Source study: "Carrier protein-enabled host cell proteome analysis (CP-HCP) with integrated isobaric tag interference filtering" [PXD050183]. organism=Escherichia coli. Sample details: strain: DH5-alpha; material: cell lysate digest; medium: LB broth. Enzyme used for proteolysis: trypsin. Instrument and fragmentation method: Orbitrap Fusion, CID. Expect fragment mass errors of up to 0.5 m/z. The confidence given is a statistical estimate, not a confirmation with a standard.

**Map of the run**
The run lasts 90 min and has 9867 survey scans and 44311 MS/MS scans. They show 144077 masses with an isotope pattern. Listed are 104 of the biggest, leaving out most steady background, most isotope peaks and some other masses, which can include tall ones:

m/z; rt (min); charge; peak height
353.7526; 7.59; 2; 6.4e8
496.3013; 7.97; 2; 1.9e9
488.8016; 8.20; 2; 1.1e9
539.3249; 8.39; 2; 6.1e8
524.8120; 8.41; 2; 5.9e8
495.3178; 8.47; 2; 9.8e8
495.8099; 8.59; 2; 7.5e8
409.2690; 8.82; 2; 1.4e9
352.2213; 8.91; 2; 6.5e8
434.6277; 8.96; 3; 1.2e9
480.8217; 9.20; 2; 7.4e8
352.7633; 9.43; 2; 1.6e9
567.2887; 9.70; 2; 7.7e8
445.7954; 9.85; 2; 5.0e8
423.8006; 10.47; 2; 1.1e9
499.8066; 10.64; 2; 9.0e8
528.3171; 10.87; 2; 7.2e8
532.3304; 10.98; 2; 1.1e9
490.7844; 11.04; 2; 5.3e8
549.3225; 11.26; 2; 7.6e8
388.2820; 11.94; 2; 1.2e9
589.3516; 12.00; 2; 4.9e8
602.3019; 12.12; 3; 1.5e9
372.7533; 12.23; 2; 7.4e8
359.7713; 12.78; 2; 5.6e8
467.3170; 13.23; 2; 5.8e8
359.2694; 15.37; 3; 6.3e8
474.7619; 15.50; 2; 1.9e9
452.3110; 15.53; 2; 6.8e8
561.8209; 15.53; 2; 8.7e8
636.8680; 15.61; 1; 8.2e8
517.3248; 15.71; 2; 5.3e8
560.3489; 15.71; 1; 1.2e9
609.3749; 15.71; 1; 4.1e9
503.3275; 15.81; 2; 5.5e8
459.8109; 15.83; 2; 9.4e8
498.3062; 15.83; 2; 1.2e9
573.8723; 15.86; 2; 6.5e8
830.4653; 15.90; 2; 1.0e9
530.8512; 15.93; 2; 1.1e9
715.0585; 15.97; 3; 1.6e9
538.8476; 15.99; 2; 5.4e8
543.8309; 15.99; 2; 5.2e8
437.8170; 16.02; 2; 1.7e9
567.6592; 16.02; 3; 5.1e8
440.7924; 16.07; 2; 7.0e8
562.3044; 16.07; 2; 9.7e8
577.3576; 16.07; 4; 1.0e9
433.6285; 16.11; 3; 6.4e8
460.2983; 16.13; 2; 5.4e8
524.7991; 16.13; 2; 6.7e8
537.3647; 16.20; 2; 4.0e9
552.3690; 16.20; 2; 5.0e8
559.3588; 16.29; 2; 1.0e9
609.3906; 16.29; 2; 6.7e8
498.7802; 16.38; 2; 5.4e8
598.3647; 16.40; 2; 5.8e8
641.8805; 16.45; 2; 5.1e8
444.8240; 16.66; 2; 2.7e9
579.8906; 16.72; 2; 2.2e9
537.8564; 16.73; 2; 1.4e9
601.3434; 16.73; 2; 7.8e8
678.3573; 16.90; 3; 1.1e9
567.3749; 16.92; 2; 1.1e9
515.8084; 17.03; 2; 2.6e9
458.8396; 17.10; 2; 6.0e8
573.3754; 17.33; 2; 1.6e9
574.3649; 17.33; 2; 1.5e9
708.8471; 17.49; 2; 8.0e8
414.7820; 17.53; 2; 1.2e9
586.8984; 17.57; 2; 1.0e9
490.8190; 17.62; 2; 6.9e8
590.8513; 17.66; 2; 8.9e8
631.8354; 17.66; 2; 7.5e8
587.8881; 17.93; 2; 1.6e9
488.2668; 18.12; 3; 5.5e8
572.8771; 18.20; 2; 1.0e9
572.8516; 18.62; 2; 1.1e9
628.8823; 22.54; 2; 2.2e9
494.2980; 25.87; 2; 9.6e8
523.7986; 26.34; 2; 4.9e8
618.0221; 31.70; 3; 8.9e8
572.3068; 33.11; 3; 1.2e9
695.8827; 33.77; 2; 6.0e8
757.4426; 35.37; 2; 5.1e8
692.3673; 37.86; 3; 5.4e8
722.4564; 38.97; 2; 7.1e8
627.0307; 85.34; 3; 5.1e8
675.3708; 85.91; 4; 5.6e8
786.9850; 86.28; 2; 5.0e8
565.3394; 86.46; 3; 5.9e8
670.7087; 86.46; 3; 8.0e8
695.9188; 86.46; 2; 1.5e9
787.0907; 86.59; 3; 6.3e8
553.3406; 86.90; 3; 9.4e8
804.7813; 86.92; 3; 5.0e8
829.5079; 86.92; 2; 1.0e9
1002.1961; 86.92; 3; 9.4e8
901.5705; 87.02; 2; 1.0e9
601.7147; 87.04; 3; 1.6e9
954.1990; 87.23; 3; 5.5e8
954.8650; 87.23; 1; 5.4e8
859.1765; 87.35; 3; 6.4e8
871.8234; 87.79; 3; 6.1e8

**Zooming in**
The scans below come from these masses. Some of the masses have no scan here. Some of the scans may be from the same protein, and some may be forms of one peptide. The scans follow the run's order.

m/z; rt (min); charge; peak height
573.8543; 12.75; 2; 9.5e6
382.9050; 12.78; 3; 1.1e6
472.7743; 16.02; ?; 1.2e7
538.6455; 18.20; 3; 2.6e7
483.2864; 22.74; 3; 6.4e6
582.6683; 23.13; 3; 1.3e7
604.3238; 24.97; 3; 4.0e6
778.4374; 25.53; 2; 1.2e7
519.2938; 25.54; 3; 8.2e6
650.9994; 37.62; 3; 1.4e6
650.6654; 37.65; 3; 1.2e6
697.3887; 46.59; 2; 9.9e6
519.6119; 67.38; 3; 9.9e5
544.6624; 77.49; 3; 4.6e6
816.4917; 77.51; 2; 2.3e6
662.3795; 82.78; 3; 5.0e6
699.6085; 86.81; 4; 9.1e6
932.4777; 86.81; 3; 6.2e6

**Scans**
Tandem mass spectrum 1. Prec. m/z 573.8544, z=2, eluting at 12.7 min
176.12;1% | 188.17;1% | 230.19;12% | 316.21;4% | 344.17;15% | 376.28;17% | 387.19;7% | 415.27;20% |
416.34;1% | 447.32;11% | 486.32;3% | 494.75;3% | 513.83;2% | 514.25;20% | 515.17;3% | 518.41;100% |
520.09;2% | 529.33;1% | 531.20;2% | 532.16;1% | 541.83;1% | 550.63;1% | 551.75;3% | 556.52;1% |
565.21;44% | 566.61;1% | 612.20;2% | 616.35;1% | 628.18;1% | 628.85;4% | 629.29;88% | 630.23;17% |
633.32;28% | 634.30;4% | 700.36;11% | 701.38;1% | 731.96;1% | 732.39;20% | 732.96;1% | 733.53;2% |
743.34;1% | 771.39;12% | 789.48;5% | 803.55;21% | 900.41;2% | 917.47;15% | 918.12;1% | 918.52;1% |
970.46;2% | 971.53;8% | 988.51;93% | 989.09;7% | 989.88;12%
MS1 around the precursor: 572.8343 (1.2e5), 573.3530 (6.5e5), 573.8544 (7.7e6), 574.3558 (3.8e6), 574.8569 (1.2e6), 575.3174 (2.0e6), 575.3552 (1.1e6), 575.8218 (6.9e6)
Leading candidate: (+229.16)-NAVDAAK(+229.16)
Estimated confidence: almost certain, 99%
Protein: Purine nucleoside phosphorylase DeoD-type (deoD, P0ABP9)
Peaks accounted for: 316.21 = a1+; 344.17 = b1+; 376.28 = y1+; 387.19 = a2+; 415.27 = b2+; 416.34 = b2+ M+1; 447.32 = y2+; 486.32 = a3+; 514.25 = b3+; 515.17 = b3+ M+1; 518.41 = y3+; 565.21 = precursor-H2O++; 612.20 = b4-NH3+; 629.29 = b4+; 630.23 = b4+ M+1; 633.32 = y4+; 634.30 = y4+ M+1; 700.36 = b5+; 701.38 = b5+ M+1; 732.39 = y5+; 771.39 = b6+; 803.55 = y6+

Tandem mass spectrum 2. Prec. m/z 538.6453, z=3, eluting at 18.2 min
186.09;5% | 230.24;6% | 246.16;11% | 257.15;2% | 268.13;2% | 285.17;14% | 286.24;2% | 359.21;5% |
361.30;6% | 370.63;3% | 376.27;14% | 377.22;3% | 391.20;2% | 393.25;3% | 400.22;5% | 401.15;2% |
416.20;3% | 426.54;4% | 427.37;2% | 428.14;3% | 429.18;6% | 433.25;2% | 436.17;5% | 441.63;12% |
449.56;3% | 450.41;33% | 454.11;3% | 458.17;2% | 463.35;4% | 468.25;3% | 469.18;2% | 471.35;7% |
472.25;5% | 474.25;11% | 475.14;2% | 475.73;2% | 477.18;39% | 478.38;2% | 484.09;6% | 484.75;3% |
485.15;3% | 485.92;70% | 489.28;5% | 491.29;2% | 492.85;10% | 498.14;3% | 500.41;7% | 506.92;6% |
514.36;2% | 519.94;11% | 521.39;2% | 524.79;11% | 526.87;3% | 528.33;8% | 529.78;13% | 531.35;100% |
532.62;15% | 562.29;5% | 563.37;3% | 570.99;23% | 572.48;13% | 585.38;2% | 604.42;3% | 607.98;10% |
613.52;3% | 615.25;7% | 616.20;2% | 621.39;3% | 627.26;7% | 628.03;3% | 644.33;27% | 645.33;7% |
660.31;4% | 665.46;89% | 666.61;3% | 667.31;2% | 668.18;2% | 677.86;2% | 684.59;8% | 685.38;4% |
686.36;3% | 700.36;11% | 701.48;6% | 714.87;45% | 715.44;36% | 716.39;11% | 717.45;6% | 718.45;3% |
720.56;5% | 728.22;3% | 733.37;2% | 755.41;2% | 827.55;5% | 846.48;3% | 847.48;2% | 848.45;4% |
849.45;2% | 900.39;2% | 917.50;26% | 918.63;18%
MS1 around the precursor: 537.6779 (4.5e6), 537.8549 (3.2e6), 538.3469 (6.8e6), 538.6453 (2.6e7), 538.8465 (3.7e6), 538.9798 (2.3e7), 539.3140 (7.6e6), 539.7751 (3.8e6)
Leading candidate: NAVDAAK(+229.16)ALGIDAR
Estimated confidence: almost certain, 99%
Protein: Purine nucleoside phosphorylase DeoD-type (deoD, P0ABP9)
Peaks accounted for: 186.09 = b2+; 246.16 = y2+; 285.17 = b3+; 400.22 = b4+; 401.15 = b4+ M+1; 450.41 = b7++; 474.25 = y4+; 475.14 = y4+ M+1; 485.92 = b8++; 528.33 = y8-NH3++ or y8-H2O++; 531.35 = y5+; 532.62 = precursor-H2O+++; 570.99 = b10++; 572.48 = y9++; 607.98 = y10++; 644.33 = y6+; 645.33 = y6+ M+1; 665.46 = y11++; 714.87 = y12++; 715.44 = y7+; 716.39 = y7+ M+1

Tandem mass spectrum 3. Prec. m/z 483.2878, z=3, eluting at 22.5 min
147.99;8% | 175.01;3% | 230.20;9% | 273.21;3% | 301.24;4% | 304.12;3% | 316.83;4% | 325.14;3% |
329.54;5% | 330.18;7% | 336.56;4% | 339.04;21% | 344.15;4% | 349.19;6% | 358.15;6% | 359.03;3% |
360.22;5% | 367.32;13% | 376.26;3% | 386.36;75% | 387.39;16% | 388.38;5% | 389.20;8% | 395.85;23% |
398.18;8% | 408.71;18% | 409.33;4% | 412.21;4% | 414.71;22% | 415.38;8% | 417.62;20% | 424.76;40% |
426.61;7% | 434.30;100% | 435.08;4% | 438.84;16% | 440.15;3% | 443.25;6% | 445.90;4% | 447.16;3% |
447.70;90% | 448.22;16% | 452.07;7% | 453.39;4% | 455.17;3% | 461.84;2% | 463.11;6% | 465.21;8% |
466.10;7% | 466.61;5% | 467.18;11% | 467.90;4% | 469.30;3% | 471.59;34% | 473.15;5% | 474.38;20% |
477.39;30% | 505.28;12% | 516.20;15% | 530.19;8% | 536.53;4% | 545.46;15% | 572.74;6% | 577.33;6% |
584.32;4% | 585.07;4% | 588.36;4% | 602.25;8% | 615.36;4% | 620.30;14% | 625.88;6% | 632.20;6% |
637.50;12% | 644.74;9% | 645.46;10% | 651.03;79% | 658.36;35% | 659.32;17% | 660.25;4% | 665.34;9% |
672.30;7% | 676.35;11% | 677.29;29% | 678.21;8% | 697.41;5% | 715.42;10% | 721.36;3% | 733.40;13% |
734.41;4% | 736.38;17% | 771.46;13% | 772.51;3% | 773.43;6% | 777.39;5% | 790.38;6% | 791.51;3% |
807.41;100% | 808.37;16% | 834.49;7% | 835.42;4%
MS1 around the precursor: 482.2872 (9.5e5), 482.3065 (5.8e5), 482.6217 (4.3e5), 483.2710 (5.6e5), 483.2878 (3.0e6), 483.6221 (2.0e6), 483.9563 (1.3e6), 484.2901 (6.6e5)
Leading candidate: (+229.16)-ESVLLGDK(+229.16)E
Estimated confidence: almost certain, 99%
Protein: Purine nucleoside phosphorylase DeoD-type (deoD, P0ABP9)
Peaks accounted for: 147.99 = y1+; 339.04 = y4++; 386.36 = b5++; 395.85 = y5++; 414.71 = b6++; 477.39 = precursor-H2O+++; 505.28 = y2+; 545.46 = y8++ or b3+; 602.25 = y3-H2O+; 620.30 = y3+; 651.03 = b8++; 658.36 = b4+; 659.32 = b4+ M+1; 677.29 = y4+; 678.21 = y4+ M+1; 771.46 = b5+; 772.51 = b5+ M+1; 790.38 = y5+; 791.51 = y5+ M+1

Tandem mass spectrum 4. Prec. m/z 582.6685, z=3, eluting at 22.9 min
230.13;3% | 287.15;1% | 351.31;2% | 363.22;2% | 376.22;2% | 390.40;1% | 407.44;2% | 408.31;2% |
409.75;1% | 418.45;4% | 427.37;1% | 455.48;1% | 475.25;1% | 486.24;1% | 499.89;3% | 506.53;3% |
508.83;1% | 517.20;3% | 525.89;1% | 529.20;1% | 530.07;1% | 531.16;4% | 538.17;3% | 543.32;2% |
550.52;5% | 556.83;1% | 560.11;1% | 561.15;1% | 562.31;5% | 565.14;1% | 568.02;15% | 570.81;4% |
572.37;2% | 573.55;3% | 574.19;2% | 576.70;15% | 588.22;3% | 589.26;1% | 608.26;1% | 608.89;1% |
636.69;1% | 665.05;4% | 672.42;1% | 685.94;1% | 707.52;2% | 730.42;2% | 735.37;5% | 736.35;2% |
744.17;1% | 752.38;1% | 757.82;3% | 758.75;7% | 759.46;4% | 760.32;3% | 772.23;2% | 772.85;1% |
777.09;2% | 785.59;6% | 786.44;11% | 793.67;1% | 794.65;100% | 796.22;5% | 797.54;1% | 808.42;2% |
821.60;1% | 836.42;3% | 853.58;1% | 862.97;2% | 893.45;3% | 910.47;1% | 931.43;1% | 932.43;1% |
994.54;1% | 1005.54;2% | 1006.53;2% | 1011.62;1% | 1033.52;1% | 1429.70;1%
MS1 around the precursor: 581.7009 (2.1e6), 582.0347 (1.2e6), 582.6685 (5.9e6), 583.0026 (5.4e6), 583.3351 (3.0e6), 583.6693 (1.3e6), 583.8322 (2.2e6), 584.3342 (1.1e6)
Leading candidate: (+229.16)-GMLGFTGTYK(+229.16)GR
Estimated confidence: almost certain, 99%
Protein: Purine nucleoside phosphorylase DeoD-type (deoD, P0ABP9)
Peaks accounted for: 506.53 = y7++; 531.16 = b3+; 572.37 = y3-NH3+; 576.70 = precursor-H2O+++; 588.22 = b4+; 589.26 = b4+ M+1; 665.05 = y10++; 730.42 = y11++; 757.82 = b10++; 786.44 = b11++; 893.45 = b7+

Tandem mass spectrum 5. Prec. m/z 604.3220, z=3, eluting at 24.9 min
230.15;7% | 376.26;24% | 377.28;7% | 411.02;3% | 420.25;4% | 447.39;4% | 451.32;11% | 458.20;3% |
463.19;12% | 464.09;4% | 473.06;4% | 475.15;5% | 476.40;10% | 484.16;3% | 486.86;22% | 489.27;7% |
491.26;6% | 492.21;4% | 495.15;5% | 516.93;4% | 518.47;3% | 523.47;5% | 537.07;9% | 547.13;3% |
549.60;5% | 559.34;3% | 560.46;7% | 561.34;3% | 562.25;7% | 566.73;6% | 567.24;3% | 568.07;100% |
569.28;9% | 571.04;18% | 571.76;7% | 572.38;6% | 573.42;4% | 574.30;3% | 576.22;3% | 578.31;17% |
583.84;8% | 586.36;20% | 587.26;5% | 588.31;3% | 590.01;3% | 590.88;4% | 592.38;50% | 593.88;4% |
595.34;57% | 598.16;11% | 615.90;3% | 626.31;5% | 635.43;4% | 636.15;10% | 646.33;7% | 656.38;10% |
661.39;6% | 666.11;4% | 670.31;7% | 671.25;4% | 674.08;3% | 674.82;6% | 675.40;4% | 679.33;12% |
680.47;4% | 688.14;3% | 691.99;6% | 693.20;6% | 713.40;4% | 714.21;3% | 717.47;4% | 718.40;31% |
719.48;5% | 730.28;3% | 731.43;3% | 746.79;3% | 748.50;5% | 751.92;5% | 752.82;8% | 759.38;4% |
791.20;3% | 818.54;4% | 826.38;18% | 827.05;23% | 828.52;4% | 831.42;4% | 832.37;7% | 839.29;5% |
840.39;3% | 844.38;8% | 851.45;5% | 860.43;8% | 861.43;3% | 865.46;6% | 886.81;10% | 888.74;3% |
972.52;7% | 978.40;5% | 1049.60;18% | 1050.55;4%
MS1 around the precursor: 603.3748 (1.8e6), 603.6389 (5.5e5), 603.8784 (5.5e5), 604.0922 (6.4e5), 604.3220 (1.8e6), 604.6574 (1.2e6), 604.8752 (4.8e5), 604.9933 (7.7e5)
Leading candidate: (+229.16)-DVVIGMGAC(+57.02)TDSK(+229.16)
Estimated confidence: almost certain, 99%
Protein: Purine nucleoside phosphorylase DeoD-type (deoD, P0ABP9)
Peaks accounted for: 376.26 = y1+; 377.28 = y1+ M+1; 451.32 = b7++; 463.19 = y2+; 464.09 = y2+ M+1; 486.86 = b8++; 578.31 = y3+; 656.38 = b4+; 679.33 = y4+; 680.47 = y4+ M+1; 713.40 = b5+; 718.40 = b12++; 826.38 = b6-H2O+; 839.29 = y5+; 840.39 = y5+ M+1; 844.38 = b6+; 972.52 = b8+

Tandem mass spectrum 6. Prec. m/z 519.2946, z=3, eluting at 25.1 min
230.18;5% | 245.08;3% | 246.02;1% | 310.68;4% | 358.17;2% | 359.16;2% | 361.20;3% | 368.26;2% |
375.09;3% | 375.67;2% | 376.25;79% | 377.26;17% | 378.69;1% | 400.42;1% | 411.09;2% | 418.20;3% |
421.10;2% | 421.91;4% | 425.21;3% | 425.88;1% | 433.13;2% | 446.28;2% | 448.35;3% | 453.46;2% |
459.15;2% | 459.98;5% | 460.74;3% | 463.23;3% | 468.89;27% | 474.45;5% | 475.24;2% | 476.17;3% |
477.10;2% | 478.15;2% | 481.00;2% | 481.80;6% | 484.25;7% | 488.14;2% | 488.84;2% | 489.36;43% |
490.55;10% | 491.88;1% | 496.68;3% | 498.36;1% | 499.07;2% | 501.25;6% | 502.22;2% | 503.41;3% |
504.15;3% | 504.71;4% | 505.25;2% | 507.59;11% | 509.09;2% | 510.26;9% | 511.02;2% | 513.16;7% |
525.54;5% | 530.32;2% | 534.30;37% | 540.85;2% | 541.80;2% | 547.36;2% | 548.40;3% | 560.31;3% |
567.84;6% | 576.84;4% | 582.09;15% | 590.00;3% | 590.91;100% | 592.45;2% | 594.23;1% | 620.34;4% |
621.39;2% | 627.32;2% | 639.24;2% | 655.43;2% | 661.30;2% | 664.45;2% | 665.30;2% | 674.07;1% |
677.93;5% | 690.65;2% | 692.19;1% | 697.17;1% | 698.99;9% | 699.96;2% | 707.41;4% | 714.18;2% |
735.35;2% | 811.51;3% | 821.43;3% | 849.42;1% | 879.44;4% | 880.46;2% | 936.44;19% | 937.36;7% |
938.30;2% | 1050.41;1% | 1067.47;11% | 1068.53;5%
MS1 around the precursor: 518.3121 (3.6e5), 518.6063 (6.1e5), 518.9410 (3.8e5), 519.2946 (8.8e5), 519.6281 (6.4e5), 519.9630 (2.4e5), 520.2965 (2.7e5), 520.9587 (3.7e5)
Leading candidate: (+229.16)-QTTFNDMIK(+229.16)
Estimated confidence: almost certain, 99%
Protein: Purine nucleoside phosphorylase DeoD-type (deoD, P0ABP9)
Peaks accounted for: 368.26 = y4++; 376.25 = y1+; 377.26 = y1+ M+1; 425.21 = y5++; 468.89 = b6++; 489.36 = y2+; 490.55 = y2+ M+1; 534.30 = b7++; 560.31 = b3+; 582.09 = b8-H2O++; 590.91 = b8++; 620.34 = y3+; 621.39 = y3+ M+1; 707.41 = b4+; 821.43 = b5+; 936.44 = b6+; 937.36 = b6+ M+1; 1067.47 = b7+; 1068.53 = b7+ M+1

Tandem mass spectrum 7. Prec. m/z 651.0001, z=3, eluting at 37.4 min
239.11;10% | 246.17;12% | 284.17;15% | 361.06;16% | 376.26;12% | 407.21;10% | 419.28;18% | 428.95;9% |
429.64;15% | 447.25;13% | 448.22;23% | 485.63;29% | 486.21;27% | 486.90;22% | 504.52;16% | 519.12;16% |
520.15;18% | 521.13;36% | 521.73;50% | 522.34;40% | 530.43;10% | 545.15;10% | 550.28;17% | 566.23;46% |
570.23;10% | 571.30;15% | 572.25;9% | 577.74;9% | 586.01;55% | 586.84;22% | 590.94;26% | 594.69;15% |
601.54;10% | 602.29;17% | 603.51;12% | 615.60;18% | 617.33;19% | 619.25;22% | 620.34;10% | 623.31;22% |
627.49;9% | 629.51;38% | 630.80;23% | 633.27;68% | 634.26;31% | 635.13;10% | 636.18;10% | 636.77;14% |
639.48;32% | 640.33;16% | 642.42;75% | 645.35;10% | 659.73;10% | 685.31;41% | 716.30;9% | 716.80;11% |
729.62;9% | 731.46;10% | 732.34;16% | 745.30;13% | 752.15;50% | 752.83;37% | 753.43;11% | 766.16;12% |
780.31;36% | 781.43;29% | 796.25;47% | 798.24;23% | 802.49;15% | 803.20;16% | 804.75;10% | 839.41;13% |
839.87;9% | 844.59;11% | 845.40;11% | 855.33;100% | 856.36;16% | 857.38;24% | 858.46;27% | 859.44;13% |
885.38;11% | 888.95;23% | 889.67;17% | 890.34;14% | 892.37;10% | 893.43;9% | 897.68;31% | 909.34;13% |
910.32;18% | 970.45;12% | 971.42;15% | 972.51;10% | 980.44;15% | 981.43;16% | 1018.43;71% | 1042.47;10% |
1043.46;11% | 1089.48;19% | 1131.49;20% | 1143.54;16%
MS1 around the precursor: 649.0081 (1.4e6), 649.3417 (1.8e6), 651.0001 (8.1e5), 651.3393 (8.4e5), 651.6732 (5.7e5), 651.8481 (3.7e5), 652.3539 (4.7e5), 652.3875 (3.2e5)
Leading candidate: (+229.16)-Q(+0.98)QEELLAEFNASDAR
Estimated confidence: about even, 55%
Close rivals: (+229.16)-QQ(+0.98)EELLAEFNASDAR (less likely, 30%); anything else (less likely, 15%)
Same sequence; the site is what is uncertain.
Protein: Ribosomal RNA small subunit methyltransferase B (rsmB, P36929)
Fragments explained for the first candidate: 246.17 = y2+; 361.06 = y3+; 448.22 = y4+; 519.12 = y5+; 521.73 = b7++; 633.27 = y6+; 634.26 = y6+ M+1; 716.80 = b10++; 745.30 = b4+; 752.15 = b11++; 780.31 = y7+; 796.25 = b12++; 858.46 = b5+; 859.44 = b5+ M+1; 888.95 = b14++; 909.34 = y8+; 971.42 = b6+; 972.51 = b6+ M+1; 980.44 = y9+; 1042.47 = b7+

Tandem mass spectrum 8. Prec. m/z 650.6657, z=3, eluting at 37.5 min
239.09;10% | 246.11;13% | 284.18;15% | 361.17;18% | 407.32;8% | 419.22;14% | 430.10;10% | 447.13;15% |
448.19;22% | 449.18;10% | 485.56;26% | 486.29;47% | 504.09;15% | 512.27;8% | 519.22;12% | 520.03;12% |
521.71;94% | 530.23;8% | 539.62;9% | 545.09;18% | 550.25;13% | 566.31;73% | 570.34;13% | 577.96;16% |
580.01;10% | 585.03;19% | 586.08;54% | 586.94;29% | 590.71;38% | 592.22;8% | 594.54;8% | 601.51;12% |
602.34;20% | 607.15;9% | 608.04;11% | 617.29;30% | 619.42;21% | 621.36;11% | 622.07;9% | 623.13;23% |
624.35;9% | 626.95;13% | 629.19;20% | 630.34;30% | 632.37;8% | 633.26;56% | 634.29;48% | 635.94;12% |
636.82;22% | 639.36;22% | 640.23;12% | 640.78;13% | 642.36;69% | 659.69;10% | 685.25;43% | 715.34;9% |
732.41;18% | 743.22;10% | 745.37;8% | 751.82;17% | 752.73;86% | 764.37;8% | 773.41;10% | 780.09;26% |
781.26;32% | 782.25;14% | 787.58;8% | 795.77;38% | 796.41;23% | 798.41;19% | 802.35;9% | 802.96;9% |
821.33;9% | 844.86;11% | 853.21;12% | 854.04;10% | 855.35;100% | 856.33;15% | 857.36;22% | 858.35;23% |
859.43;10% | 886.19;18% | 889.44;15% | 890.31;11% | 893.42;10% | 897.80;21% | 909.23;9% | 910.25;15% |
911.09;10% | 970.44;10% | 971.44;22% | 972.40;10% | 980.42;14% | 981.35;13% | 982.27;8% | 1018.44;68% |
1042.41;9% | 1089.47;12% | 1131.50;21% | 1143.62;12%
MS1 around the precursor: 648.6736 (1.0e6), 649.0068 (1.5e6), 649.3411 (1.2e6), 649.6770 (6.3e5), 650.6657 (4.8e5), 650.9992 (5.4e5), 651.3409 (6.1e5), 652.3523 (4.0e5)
Leading candidate: (+229.16)-QQEELLAEFNASDAR
Estimated confidence: highly likely, 90%
Protein: Ribosomal RNA small subunit methyltransferase B (rsmB, P36929)
Peaks accounted for: 246.11 = y2+; 361.17 = y3+; 448.19 = y4+; 486.29 = b2+; 519.22 = y5+; 521.71 = b7++; 586.08 = b8++; 633.26 = y6+; 751.82 = b11++; 795.77 = b12++; 857.36 = b5+; 970.44 = b6+; 980.42 = y9+

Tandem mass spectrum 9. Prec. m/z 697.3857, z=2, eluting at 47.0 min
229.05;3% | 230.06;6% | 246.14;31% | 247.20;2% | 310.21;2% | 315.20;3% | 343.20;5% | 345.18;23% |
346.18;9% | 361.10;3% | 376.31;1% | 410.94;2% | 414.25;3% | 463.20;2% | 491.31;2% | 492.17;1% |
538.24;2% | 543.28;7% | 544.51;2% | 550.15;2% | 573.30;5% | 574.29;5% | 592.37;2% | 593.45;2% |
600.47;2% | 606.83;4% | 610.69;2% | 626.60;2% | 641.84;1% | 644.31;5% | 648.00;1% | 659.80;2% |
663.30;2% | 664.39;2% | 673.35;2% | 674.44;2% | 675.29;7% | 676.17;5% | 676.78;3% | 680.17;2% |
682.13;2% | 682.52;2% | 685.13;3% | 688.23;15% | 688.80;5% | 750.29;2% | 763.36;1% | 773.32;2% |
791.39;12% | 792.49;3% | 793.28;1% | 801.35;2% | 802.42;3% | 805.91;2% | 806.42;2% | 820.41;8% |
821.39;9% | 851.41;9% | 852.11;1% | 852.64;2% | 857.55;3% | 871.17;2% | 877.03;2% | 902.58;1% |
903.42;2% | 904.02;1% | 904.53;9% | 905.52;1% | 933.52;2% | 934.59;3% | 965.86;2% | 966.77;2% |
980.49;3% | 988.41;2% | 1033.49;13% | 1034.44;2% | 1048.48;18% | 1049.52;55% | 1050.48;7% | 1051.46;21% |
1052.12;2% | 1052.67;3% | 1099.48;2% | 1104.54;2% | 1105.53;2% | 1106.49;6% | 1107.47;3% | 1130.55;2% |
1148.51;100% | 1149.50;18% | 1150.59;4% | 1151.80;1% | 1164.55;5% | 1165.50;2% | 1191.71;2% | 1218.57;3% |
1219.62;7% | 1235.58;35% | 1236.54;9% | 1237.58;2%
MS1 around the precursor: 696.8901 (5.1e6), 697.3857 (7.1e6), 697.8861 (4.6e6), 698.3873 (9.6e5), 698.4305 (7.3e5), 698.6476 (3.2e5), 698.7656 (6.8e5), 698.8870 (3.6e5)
Leading candidate: (+229.16)-IAETFLEDAR
Estimated confidence: almost certain, 99%
Protein: Purine nucleoside phosphorylase DeoD-type (deoD, P0ABP9)
Peaks accounted for: 229.05 = y2-NH3+; 246.14 = y2+; 315.20 = a1+; 343.20 = b1+; 361.10 = y3+; 414.25 = b2+; 543.28 = b3+; 644.31 = b4+; 688.23 = precursor-H2O++; 750.29 = y6+; 773.32 = b5-H2O+; 791.39 = b5+; 792.49 = b5+ M+1; 851.41 = y7+; 904.53 = b6+; 905.52 = b6+ M+1; 980.49 = y8+; 1033.49 = b7+; 1051.46 = y9+; 1130.55 = b8-H2O+; 1148.51 = b8+; 1149.50 = b8+ M+1; 1219.62 = b9+

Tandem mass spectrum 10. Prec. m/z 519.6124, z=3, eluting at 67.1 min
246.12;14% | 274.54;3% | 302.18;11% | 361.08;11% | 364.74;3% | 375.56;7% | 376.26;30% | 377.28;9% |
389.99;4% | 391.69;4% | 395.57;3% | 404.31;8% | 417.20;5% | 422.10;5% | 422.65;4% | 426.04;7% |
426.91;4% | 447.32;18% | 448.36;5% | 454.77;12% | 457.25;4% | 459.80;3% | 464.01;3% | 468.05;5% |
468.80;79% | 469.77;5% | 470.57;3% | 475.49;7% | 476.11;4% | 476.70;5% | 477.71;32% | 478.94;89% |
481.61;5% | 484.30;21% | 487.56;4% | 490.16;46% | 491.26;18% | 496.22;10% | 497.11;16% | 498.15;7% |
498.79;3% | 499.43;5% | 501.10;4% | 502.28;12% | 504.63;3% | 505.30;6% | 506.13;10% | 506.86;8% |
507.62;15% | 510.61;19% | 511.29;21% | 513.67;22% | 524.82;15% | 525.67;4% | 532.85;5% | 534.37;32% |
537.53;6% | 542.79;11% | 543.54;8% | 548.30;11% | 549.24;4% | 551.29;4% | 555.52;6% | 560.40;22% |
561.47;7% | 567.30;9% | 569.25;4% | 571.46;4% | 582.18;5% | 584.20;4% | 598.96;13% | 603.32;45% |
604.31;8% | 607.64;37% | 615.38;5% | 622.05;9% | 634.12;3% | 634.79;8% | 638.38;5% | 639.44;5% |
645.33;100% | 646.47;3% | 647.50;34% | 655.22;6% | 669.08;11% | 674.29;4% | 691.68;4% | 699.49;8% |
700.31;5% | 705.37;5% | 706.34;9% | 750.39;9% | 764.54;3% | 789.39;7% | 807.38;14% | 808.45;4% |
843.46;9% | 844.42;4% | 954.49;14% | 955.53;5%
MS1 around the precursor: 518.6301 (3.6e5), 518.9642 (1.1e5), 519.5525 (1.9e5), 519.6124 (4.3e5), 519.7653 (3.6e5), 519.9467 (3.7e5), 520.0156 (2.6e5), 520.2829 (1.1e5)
Relative to scan 9, the neutral mass is about 163.06 Da heavier. Shared peaks include that scan's y2+, y3+ and y6+. Moved by the same mass: scan 9's b3+ to 706.34 (b4+ here), b4+ to 807.38 (b5+ here), b5+ to 954.49 (b6+ here).
Leading candidate: (+229.16)-YIAETFLEDAR
Estimated confidence: highly likely, 90%
Protein: Purine nucleoside phosphorylase DeoD-type (deoD, P0ABP9)
Peaks accounted for: 246.12 = y2+; 302.18 = y5++; 361.08 = y3+; 468.80 = b6-H2O++; 477.71 = b6++; 490.16 = y4+; 491.26 = y4+ M+1; 513.67 = precursor-H2O+++; 534.37 = b7++; 598.96 = b8++; 603.32 = y5+; 604.31 = y5+ M+1; 647.50 = b9-H2O++; 706.34 = b4+; 750.39 = y6+; 807.38 = b5+; 808.45 = b5+ M+1; 954.49 = b6+; 955.53 = b6+ M+1

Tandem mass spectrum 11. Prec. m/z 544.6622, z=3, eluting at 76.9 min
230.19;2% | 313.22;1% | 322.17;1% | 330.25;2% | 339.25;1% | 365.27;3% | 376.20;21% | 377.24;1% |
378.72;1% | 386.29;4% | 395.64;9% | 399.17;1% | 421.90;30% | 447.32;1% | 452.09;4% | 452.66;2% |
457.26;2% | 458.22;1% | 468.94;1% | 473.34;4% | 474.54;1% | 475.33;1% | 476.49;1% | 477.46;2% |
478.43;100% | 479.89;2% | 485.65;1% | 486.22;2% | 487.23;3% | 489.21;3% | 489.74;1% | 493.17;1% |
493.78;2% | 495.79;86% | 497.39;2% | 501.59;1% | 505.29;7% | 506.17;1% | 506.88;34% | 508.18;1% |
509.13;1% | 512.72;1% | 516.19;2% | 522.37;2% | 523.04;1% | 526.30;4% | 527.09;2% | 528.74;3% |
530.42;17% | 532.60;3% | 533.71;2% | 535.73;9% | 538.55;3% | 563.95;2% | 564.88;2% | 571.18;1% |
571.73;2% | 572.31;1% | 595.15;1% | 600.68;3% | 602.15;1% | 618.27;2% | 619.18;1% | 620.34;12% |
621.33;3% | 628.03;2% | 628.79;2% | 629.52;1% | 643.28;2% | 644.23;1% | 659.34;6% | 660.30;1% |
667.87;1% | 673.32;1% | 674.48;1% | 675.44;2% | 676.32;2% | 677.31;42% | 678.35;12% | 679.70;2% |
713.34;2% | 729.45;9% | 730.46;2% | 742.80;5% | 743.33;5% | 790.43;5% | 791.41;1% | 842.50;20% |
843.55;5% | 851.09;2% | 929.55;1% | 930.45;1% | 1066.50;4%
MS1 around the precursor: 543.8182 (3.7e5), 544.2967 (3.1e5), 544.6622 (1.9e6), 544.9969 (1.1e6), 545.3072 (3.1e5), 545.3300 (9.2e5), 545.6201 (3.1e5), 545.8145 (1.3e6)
Compared with scan 3, this peptide measures about 184.12 Da heavier. The peaks in common include scan 3's y2+, y3+, y4+, y5+ and y5++. Moved by the same mass, divided by the ion's charge: that scan's b4+ to 842.50 (b6+ here), b5++ to 478.43 (b7++ here), b6++ to 506.88 (b8++ here).
Leading candidate: (+229.16)-ALESVLLGDK(+229.16)E
Estimated confidence: almost certain, 99%
Protein: Purine nucleoside phosphorylase DeoD-type (deoD, P0ABP9)
Peaks accounted for: 365.27 = b5++; 386.29 = a2+; 395.64 = y5++; 421.90 = b6++; 478.43 = b7++; 487.23 = y2-H2O+; 505.29 = y2+; 506.17 = y2+ M+1; 506.88 = b8++; 620.34 = y3+; 621.33 = y3+ M+1; 659.34 = y4-H2O+; 660.30 = y4-H2O+ M+1; 677.31 = y4+; 678.35 = y4+ M+1; 729.45 = b5+; 730.46 = b5+ M+1; 790.43 = y5+; 791.41 = y5+ M+1; 842.50 = b6+; 843.55 = b6+ M+1

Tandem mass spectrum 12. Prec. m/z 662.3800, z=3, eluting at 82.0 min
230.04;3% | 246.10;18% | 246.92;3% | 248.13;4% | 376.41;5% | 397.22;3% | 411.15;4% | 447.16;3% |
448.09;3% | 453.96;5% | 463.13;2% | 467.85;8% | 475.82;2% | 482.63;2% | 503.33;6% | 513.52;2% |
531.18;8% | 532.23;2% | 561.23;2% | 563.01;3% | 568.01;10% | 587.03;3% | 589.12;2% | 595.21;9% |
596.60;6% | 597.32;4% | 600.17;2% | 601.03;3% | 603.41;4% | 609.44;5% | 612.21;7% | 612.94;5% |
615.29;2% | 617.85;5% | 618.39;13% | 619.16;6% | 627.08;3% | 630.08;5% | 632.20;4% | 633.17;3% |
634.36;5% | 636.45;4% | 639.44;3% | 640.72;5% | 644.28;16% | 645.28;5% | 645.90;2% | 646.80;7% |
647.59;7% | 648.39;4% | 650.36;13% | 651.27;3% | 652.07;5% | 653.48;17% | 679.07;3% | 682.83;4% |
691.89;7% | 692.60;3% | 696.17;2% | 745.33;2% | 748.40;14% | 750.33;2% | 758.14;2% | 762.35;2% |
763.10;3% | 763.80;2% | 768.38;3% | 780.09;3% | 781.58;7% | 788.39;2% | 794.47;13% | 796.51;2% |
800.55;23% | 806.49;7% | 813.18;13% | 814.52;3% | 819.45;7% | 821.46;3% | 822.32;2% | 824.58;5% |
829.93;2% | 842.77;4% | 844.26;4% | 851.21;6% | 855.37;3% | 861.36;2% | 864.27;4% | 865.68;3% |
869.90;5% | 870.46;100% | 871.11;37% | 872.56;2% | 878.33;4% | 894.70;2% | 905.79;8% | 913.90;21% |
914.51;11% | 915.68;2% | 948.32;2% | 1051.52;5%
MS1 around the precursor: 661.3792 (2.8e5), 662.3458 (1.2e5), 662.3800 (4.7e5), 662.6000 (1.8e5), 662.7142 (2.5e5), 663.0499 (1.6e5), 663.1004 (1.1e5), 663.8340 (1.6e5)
Relative to scan 10, this peptide measures about 428.30 Da heavier. Recurring here: that scan's y2+, y5+ and y6+. Shifted by that mass, divided by the ion's charge: scan 10's b7++ to 748.40 (b9++ here), b8++ to 813.18 (b10++ here).
Leading candidate: (+229.16)-AK(+229.16)YIAETFLEDAR
Estimated confidence: almost certain, 99%
Protein: Purine nucleoside phosphorylase DeoD-type (deoD, P0ABP9)
Peaks accounted for: 246.10 = y2+; 467.85 = b4++; 568.01 = b6++; 603.41 = y5+; 618.39 = b7++; 748.40 = b9++; 750.33 = y6+; 813.18 = b10++; 821.46 = b3+; 870.46 = b11++; 1051.52 = y9+

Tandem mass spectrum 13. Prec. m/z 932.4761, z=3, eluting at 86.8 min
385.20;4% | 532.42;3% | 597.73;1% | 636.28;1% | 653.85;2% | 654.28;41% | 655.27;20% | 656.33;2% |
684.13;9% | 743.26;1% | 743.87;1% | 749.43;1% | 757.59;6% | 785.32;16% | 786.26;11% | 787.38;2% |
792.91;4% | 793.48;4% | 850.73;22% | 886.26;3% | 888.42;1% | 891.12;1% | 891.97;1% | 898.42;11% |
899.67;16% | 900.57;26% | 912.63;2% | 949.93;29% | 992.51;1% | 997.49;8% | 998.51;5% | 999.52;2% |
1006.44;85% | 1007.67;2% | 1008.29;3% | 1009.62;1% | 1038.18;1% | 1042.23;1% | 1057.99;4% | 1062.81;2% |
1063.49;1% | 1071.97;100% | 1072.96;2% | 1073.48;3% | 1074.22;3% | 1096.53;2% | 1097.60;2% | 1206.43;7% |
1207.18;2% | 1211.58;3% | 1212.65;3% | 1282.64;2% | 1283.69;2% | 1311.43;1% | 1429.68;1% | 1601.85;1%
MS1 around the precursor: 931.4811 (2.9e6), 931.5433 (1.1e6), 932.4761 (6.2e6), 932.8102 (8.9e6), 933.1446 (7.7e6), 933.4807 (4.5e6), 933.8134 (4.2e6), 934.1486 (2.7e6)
Leading candidate: (+229.16)-ATPHINAEMGDFADVVLMPGDPLR
Estimated confidence: almost certain, 98%
Protein: Purine nucleoside phosphorylase DeoD-type (deoD, P0ABP9)
Peaks accounted for: 385.20 = y3+; 532.42 = b8++; 654.28 = y6+; 655.27 = y6+ M+1; 684.13 = b11++; 749.43 = b5+; 757.59 = b12++; 785.32 = y7+; 850.73 = b14++; 898.42 = y8+; 899.67 = b15++; 949.93 = b16++; 997.49 = y9+; 998.51 = y9+ M+1; 1006.44 = b17++; 1063.49 = b8+; 1071.97 = b18++; 1211.58 = y11+; 1282.64 = y12+; 1283.69 = y12+ M+1; 1429.68 = y13+

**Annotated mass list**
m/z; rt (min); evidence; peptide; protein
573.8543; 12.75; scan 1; (+229.16)-NAVDAAK(+229.16); deoD
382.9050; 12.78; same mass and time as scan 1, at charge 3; (+229.16)-NAVDAAK(+229.16); deoD
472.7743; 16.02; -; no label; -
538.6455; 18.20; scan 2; NAVDAAK(+229.16)ALGIDAR; deoD
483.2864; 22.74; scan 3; (+229.16)-ESVLLGDK(+229.16)E; deoD
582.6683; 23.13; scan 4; (+229.16)-GMLGFTGTYK(+229.16)GR; deoD
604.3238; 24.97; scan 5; (+229.16)-DVVIGMGAC(+57.02)TDSK(+229.16); deoD
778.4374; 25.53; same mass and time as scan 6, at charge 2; (+229.16)-QTTFNDMIK(+229.16); deoD
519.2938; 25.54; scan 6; (+229.16)-QTTFNDMIK(+229.16); deoD
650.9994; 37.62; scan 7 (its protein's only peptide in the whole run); (+229.16)-Q(+0.98)QEELLAEFNASDAR (site uncertain); rsmB (rests on one peptide)
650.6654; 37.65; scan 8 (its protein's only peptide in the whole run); (+229.16)-QQEELLAEFNASDAR; rsmB (rests on one peptide)
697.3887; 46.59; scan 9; (+229.16)-IAETFLEDAR; deoD
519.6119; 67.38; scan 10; (+229.16)-YIAETFLEDAR; deoD
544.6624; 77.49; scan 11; (+229.16)-ALESVLLGDK(+229.16)E; deoD
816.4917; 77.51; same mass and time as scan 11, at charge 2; (+229.16)-ALESVLLGDK(+229.16)E; deoD
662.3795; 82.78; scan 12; (+229.16)-AK(+229.16)YIAETFLEDAR; deoD
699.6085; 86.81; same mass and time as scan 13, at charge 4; (+229.16)-ATPHINAEMGDFADVVLMPGDPLR; deoD
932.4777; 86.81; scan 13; (+229.16)-ATPHINAEMGDFADVVLMPGDPLR; deoD

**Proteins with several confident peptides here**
- Scans 1, 2, 3, 4, 5, 6, 9, 10, 11, 12 and 13: 11 peptides of Purine nucleoside phosphorylase DeoD-type (deoD, P0ABP9). These scans cover residues 2-38, 45-56, 103-115, 137-150, 219-227 and 229-239 of its 239 residues.